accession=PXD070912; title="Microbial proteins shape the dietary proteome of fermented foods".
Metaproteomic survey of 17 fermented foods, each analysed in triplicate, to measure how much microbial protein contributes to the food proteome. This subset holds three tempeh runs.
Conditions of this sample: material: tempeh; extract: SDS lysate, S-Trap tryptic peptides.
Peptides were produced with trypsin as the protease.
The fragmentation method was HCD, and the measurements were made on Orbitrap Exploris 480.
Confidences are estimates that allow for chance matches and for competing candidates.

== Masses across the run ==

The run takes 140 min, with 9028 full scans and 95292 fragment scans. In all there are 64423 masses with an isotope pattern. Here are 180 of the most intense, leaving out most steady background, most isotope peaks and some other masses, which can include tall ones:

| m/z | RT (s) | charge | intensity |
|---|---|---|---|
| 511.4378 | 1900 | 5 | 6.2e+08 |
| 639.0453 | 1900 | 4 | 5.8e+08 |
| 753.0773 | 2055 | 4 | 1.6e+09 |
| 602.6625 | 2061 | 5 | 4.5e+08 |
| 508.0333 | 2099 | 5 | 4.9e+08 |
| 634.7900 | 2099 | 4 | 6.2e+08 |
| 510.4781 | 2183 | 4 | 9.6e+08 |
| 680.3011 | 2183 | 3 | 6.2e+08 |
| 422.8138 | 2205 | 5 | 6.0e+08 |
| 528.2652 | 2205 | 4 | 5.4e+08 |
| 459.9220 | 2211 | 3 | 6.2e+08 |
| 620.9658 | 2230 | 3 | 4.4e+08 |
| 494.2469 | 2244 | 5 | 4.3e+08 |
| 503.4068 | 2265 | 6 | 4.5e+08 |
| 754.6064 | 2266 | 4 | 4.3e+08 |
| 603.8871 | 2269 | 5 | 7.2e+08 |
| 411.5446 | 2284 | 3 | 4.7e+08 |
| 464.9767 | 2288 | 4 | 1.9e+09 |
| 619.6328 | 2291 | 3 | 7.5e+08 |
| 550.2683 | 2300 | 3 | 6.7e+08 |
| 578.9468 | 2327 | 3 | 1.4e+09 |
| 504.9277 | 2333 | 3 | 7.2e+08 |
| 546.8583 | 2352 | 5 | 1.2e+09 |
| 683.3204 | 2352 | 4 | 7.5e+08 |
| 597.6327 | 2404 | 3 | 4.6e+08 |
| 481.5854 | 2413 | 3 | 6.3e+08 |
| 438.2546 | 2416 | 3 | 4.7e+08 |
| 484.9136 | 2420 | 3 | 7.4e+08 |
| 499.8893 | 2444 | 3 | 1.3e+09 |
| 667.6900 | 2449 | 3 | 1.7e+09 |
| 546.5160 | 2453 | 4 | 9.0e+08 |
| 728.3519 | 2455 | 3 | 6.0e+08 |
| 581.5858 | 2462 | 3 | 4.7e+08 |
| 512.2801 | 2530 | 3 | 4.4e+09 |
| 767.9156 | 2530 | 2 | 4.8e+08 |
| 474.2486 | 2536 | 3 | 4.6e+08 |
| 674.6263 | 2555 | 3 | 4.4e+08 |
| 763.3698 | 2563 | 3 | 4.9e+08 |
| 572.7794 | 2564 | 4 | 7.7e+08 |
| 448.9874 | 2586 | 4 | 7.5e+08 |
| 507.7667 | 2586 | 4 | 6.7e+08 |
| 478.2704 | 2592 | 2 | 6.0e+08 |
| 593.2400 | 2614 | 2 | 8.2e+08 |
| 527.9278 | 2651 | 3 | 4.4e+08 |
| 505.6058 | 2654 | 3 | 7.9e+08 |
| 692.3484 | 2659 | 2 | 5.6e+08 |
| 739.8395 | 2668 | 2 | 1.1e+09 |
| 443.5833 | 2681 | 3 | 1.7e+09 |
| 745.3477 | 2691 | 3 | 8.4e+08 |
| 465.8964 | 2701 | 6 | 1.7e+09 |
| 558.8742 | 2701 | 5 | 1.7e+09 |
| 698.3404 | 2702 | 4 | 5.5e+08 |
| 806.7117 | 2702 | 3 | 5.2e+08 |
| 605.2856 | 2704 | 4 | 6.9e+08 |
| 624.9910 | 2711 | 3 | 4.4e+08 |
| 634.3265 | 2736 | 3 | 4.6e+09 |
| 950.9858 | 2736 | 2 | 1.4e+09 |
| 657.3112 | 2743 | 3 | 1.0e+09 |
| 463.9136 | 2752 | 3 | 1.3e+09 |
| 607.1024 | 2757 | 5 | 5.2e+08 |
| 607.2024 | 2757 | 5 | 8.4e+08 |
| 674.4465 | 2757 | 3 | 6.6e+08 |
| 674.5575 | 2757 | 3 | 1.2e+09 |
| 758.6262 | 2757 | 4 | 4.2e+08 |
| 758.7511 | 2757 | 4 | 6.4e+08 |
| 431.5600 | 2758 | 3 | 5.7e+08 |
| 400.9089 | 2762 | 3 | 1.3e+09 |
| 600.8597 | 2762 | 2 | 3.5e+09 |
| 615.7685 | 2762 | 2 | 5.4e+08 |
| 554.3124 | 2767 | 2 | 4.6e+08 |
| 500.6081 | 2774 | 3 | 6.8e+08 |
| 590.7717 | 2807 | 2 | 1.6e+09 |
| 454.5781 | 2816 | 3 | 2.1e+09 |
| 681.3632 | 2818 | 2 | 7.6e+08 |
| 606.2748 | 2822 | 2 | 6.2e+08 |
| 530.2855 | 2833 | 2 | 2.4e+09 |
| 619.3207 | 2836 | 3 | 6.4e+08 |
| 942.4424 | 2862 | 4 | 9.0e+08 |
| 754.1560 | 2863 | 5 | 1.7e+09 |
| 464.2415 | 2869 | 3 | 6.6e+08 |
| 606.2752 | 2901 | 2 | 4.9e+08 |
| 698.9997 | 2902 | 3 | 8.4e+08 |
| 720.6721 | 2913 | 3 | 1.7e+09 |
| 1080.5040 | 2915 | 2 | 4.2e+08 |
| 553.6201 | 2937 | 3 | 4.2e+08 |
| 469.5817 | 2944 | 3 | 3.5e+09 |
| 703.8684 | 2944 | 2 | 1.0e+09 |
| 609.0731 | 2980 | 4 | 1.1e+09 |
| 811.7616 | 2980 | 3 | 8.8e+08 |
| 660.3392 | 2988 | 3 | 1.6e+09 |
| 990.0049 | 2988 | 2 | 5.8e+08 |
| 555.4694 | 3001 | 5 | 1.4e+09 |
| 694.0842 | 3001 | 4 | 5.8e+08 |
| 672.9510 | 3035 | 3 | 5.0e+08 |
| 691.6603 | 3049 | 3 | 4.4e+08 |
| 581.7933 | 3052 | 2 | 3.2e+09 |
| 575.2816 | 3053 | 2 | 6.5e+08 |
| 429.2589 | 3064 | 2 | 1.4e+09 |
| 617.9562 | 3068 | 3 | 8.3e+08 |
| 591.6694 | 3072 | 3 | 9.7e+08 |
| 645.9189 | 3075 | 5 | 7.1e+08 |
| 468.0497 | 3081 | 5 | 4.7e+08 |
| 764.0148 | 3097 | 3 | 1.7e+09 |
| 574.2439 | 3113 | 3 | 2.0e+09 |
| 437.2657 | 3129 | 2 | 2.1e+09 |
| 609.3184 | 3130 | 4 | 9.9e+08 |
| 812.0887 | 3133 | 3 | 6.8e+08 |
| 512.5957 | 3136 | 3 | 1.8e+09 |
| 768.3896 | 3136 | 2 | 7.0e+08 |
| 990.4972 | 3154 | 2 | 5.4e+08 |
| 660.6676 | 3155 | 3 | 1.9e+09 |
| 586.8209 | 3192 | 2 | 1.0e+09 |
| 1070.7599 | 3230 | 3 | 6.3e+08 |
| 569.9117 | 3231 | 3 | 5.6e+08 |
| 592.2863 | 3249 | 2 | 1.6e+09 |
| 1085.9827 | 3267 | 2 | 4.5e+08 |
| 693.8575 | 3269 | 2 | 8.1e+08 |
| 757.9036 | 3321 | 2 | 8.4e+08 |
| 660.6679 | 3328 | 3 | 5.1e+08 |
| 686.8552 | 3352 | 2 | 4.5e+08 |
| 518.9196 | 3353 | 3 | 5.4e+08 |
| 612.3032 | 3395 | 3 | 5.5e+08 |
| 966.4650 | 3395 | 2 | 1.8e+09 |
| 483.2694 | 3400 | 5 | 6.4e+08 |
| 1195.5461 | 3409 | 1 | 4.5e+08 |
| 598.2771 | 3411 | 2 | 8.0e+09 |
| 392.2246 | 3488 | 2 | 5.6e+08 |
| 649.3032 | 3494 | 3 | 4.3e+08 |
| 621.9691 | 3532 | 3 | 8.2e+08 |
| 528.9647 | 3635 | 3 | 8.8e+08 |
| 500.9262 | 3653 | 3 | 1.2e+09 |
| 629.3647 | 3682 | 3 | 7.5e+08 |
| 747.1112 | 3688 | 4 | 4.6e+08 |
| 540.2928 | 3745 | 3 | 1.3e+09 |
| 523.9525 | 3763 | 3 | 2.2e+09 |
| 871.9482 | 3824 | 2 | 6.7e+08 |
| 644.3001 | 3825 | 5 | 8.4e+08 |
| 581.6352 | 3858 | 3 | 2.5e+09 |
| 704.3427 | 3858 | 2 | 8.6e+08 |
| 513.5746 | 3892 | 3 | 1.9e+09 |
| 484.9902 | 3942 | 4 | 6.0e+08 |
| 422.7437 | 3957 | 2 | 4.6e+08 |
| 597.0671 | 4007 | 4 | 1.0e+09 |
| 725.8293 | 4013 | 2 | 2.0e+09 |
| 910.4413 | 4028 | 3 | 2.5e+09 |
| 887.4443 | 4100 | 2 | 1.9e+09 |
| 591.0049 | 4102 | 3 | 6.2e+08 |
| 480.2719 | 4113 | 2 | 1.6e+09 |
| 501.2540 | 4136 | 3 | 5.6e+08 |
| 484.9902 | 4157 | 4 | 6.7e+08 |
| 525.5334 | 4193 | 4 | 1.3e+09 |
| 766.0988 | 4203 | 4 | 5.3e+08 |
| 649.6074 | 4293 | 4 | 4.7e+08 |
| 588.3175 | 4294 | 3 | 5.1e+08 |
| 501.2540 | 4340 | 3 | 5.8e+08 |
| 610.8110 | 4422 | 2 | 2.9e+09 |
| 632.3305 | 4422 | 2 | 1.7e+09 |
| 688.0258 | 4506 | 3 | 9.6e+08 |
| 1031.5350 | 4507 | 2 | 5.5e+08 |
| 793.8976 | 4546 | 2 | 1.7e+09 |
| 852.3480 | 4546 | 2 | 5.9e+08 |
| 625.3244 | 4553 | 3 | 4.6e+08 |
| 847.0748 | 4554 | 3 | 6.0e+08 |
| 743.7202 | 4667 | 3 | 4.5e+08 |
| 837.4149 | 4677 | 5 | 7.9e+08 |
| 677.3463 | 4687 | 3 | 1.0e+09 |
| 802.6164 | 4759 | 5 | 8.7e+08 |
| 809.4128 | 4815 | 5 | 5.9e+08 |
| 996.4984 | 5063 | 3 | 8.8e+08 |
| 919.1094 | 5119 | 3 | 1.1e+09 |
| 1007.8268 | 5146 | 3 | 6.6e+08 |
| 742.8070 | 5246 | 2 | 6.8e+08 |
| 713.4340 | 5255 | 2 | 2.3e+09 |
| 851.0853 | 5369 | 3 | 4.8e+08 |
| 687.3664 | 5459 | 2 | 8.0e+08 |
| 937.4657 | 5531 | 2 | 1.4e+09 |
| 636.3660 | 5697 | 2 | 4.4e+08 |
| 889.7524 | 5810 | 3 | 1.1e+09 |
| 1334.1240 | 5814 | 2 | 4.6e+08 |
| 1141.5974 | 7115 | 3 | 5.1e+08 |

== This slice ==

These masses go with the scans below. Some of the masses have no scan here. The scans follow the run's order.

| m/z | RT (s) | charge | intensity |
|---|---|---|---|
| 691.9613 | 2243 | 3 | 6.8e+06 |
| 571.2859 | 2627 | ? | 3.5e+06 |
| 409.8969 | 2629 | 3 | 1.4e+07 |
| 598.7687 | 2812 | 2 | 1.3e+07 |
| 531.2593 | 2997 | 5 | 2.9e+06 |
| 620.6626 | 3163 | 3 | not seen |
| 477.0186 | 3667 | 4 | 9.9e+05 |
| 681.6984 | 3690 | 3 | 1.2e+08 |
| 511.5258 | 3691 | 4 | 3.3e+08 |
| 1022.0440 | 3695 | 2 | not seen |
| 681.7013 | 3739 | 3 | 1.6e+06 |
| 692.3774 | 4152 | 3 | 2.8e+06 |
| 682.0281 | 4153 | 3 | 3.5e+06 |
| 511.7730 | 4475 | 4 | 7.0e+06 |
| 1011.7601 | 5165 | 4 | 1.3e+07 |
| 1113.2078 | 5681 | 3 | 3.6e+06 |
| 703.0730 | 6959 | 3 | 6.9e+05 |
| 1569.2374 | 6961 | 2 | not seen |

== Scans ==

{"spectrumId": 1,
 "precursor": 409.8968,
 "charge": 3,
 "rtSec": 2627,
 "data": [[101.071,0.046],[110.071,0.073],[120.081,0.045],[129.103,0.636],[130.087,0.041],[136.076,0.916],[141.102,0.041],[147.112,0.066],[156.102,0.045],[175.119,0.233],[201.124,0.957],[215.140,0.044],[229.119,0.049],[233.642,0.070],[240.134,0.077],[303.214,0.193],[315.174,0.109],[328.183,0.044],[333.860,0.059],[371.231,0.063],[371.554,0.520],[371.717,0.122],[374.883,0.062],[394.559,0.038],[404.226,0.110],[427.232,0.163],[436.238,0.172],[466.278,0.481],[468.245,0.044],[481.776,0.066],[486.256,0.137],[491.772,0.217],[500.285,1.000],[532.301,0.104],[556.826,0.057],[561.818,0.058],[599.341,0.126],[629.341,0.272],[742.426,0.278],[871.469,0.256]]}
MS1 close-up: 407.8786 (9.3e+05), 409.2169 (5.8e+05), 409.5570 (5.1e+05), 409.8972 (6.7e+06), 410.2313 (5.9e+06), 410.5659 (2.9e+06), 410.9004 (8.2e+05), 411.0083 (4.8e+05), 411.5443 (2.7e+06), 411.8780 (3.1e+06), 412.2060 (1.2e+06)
Ranking:
- DIKELYYKR, probability 0.99
Assignments:
ion	m/z
y7++	500.285
a2+	201.124
Y immonium	136.076
y8+++	371.554
y3+	466.278
y5+	742.426
y4+	629.341
y6+	871.469
y1+	175.119
y7-NH3++	491.772
y2+	303.214
y6++	436.238
y6-H2O++	427.232
b4+	486.256
b5+	599.341
y5++	371.717
y4++	315.174
y3++	233.642
internal-IKE	371.231
y7+++	333.860
y8++	556.826
b2+	229.119
b4-H2O+	468.245

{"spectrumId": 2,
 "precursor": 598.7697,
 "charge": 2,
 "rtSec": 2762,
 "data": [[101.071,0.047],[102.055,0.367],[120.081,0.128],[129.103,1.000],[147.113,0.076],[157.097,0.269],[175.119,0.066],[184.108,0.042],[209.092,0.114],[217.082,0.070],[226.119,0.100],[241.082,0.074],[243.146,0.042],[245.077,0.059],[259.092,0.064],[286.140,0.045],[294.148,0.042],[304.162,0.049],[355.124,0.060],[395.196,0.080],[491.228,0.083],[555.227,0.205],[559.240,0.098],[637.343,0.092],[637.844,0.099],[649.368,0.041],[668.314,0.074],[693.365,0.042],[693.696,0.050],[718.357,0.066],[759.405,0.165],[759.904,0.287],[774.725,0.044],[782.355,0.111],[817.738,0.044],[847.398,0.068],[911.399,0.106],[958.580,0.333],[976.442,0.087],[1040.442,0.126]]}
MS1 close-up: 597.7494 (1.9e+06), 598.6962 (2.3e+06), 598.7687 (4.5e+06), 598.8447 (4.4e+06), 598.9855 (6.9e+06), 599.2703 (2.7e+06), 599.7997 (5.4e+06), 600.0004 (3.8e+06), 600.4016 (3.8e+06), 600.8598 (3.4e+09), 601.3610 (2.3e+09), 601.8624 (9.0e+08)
Ranking:
- GVEENIC[Carbamidomethyl]TM[Oxidation]K, probability 0.99
Assignments:
ion	m/z
a2+	129.103
E immonium	102.055
b2+	157.097
y4+	555.227
y8+	1040.442
y6+	782.355
y7+	911.399
y8-CH4SO+	976.442
y4-CH4SO+	491.228
y3+	395.196
y1+	147.113
y5+	668.314
internal-EE-H2O	241.082
y7-CH4SO+	847.398
y6-CH4SO+	718.357
internal-EE	259.092
b3+	286.140
y2+	294.148

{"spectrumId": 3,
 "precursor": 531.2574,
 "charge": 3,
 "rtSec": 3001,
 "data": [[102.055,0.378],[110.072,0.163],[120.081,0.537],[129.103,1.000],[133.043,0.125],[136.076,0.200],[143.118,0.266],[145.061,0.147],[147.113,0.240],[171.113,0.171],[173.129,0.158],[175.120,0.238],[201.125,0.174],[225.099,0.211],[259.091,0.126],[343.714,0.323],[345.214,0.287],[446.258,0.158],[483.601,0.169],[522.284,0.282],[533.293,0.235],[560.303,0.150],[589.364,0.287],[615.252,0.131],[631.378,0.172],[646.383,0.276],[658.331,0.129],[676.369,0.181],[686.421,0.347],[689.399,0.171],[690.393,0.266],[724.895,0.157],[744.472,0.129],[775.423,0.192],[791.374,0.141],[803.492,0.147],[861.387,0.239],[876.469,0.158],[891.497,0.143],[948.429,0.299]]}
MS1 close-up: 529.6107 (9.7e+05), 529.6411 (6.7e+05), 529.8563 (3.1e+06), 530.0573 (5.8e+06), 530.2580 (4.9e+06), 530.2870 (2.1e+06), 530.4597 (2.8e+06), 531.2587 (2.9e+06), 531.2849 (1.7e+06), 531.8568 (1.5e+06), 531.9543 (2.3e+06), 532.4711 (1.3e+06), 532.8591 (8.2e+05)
Ranking:
- SHN[Deamidated]QFTTELSTPTK, probability 0.70
- SHNQ[Deamidated]FTTELSTPTK, probability 0.30
The site of the modification is ambiguous.
Assignments, assuming the first:
ion	m/z
y1-H2O+	129.103
F immonium	120.081
E immonium	102.055
y3+	345.214
y6+	646.383
y1+	147.113
y5+	533.293
b2+	225.099
y7+	775.423
H immonium	110.072
y8+	876.469
y4+	446.258
b5+	615.252

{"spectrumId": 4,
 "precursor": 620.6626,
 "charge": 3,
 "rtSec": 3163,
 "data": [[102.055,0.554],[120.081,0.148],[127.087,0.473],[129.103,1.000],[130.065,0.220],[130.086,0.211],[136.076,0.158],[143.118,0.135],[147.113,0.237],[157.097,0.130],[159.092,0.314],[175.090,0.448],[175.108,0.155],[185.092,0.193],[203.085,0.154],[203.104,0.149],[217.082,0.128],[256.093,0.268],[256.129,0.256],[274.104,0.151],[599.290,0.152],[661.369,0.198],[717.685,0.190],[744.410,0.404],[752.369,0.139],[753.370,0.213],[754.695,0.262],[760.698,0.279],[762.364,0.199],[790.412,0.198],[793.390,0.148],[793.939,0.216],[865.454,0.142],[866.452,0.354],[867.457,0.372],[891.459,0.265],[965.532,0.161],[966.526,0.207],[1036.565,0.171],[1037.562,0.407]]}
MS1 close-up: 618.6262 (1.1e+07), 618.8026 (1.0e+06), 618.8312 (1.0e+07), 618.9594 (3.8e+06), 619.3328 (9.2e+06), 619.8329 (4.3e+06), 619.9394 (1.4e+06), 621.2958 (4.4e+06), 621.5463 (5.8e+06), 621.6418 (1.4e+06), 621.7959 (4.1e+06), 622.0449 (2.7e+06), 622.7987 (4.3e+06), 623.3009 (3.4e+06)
Ranking:
- DSAVGKLGELKESAADAAK, probability 0.60
Assignments:
ion	m/z
y1-H2O+	129.103
E immonium	102.055
y15++	744.410
b3-H2O+	256.093
y1+	147.113
y16++	793.939
y1-NH3+	130.086
y8+	762.364
b3+	274.104

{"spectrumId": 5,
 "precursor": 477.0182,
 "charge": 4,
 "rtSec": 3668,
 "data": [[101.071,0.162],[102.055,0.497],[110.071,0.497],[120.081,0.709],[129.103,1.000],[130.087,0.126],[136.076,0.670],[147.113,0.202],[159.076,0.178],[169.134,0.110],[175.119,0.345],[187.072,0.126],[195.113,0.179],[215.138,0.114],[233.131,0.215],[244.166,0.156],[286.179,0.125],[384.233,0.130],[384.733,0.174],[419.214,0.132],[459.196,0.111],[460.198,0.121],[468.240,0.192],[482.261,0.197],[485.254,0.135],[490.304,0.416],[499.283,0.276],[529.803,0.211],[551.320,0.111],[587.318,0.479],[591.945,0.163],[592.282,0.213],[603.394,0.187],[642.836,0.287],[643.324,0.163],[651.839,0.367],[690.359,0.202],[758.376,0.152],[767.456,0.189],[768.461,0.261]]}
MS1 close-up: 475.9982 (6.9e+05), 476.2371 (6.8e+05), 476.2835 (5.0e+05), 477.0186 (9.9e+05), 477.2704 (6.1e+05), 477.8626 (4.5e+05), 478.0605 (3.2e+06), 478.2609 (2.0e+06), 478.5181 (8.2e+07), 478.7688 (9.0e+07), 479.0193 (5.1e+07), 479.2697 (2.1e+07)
Ranking:
- KITFLEDGETKFVLHK, probability 0.90
Assignments:
ion	m/z
y1-H2O+	129.103
F immonium	120.081
E immonium	102.055
H immonium	110.071
y10++	587.318
b4+	490.304
y11++	651.839
y11-H2O++	642.836
y9++	529.803
y1+	147.113
b5+	603.394
y11-NH3++	643.324
y1-NH3+	130.087
y5+++	215.138

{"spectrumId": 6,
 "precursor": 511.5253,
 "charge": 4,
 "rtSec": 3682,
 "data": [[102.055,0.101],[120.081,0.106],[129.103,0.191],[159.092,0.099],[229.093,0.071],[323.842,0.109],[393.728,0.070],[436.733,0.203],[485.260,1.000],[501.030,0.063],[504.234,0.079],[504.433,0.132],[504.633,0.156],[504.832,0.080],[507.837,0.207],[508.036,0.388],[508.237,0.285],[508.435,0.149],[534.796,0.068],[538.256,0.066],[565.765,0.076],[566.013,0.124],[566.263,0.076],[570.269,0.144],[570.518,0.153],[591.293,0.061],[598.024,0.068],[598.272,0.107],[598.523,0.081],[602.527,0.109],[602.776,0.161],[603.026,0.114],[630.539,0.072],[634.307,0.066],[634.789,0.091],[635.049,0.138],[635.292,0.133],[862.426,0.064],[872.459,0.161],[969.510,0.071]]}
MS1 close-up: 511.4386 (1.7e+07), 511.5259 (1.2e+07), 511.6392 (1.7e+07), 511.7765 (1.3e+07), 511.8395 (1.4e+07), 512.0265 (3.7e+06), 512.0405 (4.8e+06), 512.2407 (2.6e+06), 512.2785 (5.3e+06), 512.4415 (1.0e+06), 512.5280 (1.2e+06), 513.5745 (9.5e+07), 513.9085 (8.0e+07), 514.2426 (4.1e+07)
Ranking:
- NNNPFKFLVPPQESQKR, probability 0.90
Assignments:
ion	m/z
y8++	485.260
y7++	436.733
y7+	872.459
y8+++	323.842
F immonium	120.081
E immonium	102.055
b2+	229.093
y8+	969.510
y9++	534.796
b7+	862.426

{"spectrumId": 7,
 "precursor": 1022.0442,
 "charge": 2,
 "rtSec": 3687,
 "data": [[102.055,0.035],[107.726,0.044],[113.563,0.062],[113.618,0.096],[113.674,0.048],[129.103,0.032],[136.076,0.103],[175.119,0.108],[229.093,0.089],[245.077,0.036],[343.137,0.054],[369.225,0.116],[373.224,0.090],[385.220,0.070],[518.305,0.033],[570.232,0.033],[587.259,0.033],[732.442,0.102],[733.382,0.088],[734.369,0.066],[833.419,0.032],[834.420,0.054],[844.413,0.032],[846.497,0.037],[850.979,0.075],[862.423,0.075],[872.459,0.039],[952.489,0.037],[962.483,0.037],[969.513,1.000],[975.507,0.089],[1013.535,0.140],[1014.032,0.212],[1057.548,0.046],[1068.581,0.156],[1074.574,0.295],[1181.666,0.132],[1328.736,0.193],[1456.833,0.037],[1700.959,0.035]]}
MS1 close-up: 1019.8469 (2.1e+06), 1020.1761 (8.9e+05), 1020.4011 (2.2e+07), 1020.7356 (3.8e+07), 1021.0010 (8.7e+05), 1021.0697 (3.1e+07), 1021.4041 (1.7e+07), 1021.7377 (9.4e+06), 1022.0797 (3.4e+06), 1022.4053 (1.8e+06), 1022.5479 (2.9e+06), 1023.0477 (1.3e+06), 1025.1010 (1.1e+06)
The same neutral mass as scan 6, in a different charge state and at about the same time. Recurring here: scan 6's b2+, b7+, y7+ and y8+.
Ranking:
- NNNPFKFLVPPQESQKR, probability 0.99
Assignments:
ion	m/z
y8+	969.513
b9+	1074.574
p-NH3++ M+1	1014.032
y11+	1328.736
y9+	1068.581
p-NH3++	1013.535
y10+	1181.666
y1+	175.119
internal-PFKFLV	732.442
internal-PFK	373.224
b8+	975.507
b2+	229.093
b7+	862.423
y14++	850.979
b3+	343.137
b9-NH3+	1057.548
y7+	872.459
y12+	1456.833
y8-NH3+	952.489
E immonium	102.055
y14+	1700.959
y4+	518.305
b5+	587.259
b5-NH3+	570.232
b7-H2O+	844.413

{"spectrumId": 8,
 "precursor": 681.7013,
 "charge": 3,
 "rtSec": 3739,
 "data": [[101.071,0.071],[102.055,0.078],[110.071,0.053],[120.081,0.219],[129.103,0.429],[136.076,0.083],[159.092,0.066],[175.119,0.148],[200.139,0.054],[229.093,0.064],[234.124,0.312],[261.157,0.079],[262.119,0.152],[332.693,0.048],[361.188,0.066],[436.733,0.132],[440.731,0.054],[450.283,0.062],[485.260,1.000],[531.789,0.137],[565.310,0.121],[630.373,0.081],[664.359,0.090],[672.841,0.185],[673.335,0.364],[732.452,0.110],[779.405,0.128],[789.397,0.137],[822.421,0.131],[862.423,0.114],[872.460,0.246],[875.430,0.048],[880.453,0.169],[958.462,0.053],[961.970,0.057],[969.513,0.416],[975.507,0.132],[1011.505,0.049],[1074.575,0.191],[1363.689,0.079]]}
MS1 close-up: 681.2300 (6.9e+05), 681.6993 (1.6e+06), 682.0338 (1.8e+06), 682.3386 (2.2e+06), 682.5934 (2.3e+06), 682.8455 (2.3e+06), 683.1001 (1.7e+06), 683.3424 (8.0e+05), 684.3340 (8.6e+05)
The same neutral mass as scan 7, in a different charge state. Shared peaks include that scan's b2+, b7+, b8+, b9+, y1+, y7+ and y8+.
Ranking:
- NNNPFKFLVPPQESQKR, probability 0.90
Assignments:
ion	m/z
y8++	485.260
y8+	969.513
y7+	872.460
F immonium	120.081
b9+	1074.575
y1+	175.119
y7++	436.733
b8+	975.507
b7+	862.423
E immonium	102.055
Q immonium	101.071
b2+	229.093
Probable co-eluting peptide: NFVSEKVNDMAKPEASVTDVDFKR/4 at m/z 682.34, with b2+ 262.119, b3+ 361.188, y3+ 450.283, y4+ 565.310, y6+ 779.405, y7+ 880.453, y12+ 1363.689

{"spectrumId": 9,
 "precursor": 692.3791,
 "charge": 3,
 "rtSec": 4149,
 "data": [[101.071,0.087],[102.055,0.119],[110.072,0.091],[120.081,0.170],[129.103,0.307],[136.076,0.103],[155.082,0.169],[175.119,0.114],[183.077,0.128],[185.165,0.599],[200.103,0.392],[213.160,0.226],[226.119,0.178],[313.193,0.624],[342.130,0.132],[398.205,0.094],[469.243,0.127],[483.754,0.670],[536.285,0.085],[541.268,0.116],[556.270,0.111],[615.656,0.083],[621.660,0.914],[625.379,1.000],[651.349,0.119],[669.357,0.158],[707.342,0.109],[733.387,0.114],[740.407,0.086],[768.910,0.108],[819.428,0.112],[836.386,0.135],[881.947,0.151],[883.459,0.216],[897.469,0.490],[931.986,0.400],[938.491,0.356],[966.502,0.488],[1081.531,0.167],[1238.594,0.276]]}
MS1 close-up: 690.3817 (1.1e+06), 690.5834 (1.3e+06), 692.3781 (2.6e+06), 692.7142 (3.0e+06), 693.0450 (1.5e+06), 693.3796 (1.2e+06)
Ranking:
- LVPGATAASLLDPEDPPQKR, probability 0.99
Assignments:
ion	m/z
y5+	625.379
y18+++	621.660
y8++	483.754
y5++	313.193
a2+	185.165
y8+	966.502
y18++	931.986
b2+	213.160
y17++	883.459
internal-PQ	226.119
internal-PG	155.082
y9+	1081.531
internal-DPE	342.130
internal-PGATAA	469.243
E immonium	102.055
y9++	541.268
y13++	733.387
y1+	175.119
y15++	819.428
y14++	768.910
internal-PGATA	398.205
Q immonium	101.071
y6+	740.407

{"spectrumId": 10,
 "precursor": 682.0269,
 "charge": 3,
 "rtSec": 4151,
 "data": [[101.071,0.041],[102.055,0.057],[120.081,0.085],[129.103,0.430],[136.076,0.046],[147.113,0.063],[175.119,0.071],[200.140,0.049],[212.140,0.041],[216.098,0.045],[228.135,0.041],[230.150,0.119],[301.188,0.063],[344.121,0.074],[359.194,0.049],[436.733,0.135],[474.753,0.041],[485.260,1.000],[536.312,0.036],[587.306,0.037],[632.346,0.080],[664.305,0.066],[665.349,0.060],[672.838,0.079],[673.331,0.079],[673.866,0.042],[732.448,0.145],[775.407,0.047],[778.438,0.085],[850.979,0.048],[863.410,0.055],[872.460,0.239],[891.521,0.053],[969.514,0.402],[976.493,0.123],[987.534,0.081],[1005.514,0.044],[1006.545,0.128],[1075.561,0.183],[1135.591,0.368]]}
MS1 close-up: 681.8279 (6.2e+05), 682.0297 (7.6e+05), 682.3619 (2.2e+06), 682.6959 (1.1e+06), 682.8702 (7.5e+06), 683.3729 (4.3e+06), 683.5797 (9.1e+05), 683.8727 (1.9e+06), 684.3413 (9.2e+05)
Ranking:
- N[Deamidated]NNPFKFLVPPQESQKR, probability 0.40
- NN[Deamidated]NPFKFLVPPQESQKR, probability 0.35
- NNN[Deamidated]PFKFLVPPQESQKR, probability 0.15
The site of the modification is ambiguous.
Assignments, assuming the first:
ion	m/z
y8++	485.260
y8+	969.514
y7+	872.460
b9+	1075.561
internal-PFKFLV	732.448
y7++	436.733
b8+	976.493
F immonium	120.081
b3+	344.121
y1+	175.119
E immonium	102.055
b7+	863.410
y14++	850.979
y6+	775.407
internal-SQ	216.098
Q immonium	101.071

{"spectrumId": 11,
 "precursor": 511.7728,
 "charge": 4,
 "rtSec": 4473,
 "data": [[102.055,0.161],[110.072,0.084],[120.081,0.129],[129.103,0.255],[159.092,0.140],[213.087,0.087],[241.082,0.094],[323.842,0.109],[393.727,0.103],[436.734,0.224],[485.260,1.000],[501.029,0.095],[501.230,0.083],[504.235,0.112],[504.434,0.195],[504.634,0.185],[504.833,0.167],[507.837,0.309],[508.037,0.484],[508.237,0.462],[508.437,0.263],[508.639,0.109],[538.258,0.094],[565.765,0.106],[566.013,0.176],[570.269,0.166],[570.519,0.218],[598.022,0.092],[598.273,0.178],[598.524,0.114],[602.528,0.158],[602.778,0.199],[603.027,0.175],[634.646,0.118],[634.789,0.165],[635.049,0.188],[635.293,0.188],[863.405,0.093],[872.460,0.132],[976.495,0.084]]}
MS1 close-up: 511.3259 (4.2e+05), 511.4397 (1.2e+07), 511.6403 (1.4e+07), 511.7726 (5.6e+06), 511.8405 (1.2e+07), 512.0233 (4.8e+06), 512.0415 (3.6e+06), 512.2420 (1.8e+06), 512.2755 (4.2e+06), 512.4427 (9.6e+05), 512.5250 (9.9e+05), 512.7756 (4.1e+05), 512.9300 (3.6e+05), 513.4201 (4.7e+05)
Ranking:
- N[Deamidated]NNPFKFLVPPQESQKR, probability 0.25
- NN[Deamidated]NPFKFLVPPQESQKR, probability 0.20
- NNN[Deamidated]PFKFLVPPQESQKR, probability 0.10
The site of the modification is ambiguous.
Assignments, assuming the first:
ion	m/z
y8++	485.260
y7++	436.734
E immonium	102.055
y7+	872.460
F immonium	120.081
y8+++	323.842
b7+	863.405
b8+	976.495

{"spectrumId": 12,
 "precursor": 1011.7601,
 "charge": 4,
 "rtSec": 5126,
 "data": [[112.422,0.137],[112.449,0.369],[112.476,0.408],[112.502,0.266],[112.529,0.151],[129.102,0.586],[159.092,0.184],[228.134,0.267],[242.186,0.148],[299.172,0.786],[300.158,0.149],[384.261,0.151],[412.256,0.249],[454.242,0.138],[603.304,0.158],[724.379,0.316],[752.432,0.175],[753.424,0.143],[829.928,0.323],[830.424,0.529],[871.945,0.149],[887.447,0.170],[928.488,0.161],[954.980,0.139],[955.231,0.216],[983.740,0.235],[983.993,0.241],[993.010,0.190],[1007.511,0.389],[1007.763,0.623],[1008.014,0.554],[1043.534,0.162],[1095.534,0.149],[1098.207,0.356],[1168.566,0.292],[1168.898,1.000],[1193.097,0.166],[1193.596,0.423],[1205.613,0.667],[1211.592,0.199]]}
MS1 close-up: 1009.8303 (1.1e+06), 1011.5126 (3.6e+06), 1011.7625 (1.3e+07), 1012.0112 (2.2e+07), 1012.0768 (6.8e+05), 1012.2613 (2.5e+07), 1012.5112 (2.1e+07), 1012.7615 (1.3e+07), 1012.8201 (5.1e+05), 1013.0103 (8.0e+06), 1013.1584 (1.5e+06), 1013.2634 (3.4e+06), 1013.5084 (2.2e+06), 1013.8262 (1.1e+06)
Ranking: unassigned

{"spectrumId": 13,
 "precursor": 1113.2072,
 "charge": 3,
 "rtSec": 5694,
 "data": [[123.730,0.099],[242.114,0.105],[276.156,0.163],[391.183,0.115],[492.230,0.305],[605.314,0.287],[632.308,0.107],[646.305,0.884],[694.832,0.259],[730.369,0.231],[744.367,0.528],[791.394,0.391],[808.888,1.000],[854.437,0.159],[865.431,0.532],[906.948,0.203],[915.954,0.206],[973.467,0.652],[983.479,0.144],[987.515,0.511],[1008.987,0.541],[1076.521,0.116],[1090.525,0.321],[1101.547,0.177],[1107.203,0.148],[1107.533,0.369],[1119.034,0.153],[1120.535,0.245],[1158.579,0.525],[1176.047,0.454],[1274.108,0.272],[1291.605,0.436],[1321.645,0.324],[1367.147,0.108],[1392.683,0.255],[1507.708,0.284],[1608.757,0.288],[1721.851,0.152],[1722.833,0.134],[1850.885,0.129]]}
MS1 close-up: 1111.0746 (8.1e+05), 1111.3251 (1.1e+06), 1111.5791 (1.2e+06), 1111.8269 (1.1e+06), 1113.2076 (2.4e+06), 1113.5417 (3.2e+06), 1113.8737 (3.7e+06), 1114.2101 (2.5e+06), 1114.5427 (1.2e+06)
Ranking:
- [Acetyl]-AQVELRDEHGNPVELTDAYGNPVWLTDEK, probability 0.99
Assignments:
ion	m/z
b14++	808.888
b11++	646.305
b17++	973.467
b18++	1008.987
b15++	865.431
b13++	744.367
y10+	1158.579
y8+	987.515
b21++	1176.047
b11+	1291.605
y6+	791.394
p-NH3+++	1107.533
y11+	1321.645
b19++	1090.525
y4+	492.230
y14+	1608.757
y5+	605.314
y13+	1507.708
b23++	1274.108
b12++	694.832
y12+	1392.683
b9+	1120.535
b16++	915.954
b16-H2O++	906.948
y2+	276.156
b7+	854.437
b20++	1119.034
y15+	1721.851
p-H2O+++	1107.203
b8+	983.479
y16+	1850.885
y3+	391.183
b24++	1367.147
b2+	242.114

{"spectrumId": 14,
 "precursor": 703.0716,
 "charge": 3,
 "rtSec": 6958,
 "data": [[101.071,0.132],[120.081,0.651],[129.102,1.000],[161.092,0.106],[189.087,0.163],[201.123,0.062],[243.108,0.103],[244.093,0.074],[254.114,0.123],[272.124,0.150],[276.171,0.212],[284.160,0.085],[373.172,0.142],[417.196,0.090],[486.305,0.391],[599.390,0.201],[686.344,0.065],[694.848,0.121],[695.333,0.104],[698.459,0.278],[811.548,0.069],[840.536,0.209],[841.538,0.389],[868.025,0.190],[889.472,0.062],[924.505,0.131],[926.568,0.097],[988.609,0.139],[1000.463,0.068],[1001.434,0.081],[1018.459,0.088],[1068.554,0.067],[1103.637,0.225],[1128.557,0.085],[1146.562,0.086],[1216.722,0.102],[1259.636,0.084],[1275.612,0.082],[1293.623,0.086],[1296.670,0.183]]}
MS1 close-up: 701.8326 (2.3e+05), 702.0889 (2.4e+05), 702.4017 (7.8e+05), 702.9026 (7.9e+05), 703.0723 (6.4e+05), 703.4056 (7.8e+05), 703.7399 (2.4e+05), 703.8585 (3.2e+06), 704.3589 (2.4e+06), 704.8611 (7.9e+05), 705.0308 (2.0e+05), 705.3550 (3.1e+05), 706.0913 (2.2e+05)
Ranking:
- [Acetyl]-ASATPLLKDELDIVIPTIR, probability 0.90
Assignments:
ion	m/z
y4+	486.305
y6+	698.459
y5+	599.390
y15++	868.025
b12+	1296.670
b3+	272.124
b4+	373.172
b3-H2O+	254.114
y8+	926.568
y7+	811.548
b10+	1068.554

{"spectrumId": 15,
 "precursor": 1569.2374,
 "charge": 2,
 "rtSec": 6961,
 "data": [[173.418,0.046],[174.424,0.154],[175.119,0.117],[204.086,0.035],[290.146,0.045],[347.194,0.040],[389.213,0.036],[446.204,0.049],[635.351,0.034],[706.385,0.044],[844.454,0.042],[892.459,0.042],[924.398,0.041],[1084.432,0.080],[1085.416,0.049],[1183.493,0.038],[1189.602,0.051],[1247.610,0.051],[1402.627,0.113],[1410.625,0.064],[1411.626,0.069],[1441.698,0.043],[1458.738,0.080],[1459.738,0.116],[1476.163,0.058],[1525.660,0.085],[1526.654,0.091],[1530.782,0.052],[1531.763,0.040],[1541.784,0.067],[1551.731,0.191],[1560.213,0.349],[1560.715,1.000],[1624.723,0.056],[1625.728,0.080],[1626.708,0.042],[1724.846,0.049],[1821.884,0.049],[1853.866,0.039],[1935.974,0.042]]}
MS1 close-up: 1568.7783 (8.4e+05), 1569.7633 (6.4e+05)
Ranking:
- SVFPYGQIMN[Deamidated]FEVVDGGLVC[Carbamidomethyl]STEEMAEK, probability 0.65
- SVFPYGQIMNFEVVDGGLVC[Carbamidomethyl]STEEMAEK with an M+1 precursor, probability 0.20
Deamidation and a 13C precursor both add about 1 Da.
Assignments, assuming the first:
ion	m/z
p-NH3++	1560.715
p-H2O++	1560.213
y25++	1402.627
y14+ M+1	1526.654
y14+	1525.660
y9+	1084.432
y15+ M+1	1625.728
y13+ M+1	1411.626
y13+	1410.625
y26++	1476.163
y15+	1624.723
internal-PYGQ	446.204
b8+	892.459
y8+	924.398
y3+	347.194
y10+	1183.493

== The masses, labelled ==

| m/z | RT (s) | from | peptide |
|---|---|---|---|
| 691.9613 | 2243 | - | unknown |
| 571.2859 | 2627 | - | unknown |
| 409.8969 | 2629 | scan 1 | DIKELYYKR |
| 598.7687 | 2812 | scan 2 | GVEENIC[Carbamidomethyl]TM[Oxidation]K |
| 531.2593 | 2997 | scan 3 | SHN[Deamidated]QFTTELSTPTK (site uncertain) |
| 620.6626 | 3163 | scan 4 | DSAVGKLGELKESAADAAK (uncertain) |
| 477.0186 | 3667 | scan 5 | KITFLEDGETKFVLHK |
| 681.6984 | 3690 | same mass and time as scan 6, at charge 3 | NNNPFKFLVPPQESQKR |
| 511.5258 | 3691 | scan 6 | NNNPFKFLVPPQESQKR |
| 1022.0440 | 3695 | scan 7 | NNNPFKFLVPPQESQKR |
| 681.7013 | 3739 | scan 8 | NNNPFKFLVPPQESQKR |
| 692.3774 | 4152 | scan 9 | LVPGATAASLLDPEDPPQKR |
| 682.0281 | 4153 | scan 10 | N[Deamidated]NNPFKFLVPPQESQKR (site uncertain) |
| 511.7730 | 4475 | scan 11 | N[Deamidated]NNPFKFLVPPQESQKR (only a guess) |
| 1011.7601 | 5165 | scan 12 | unknown |
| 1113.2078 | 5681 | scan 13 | [Acetyl]-AQVELRDEHGNPVELTDAYGNPVWLTDEK |
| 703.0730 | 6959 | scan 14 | [Acetyl]-ASATPLLKDELDIVIPTIR |
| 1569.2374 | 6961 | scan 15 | SVFPYGQIMN[Deamidated]FEVVDGGLVC[Carbamidomethyl]STEEMAEK (uncertain) |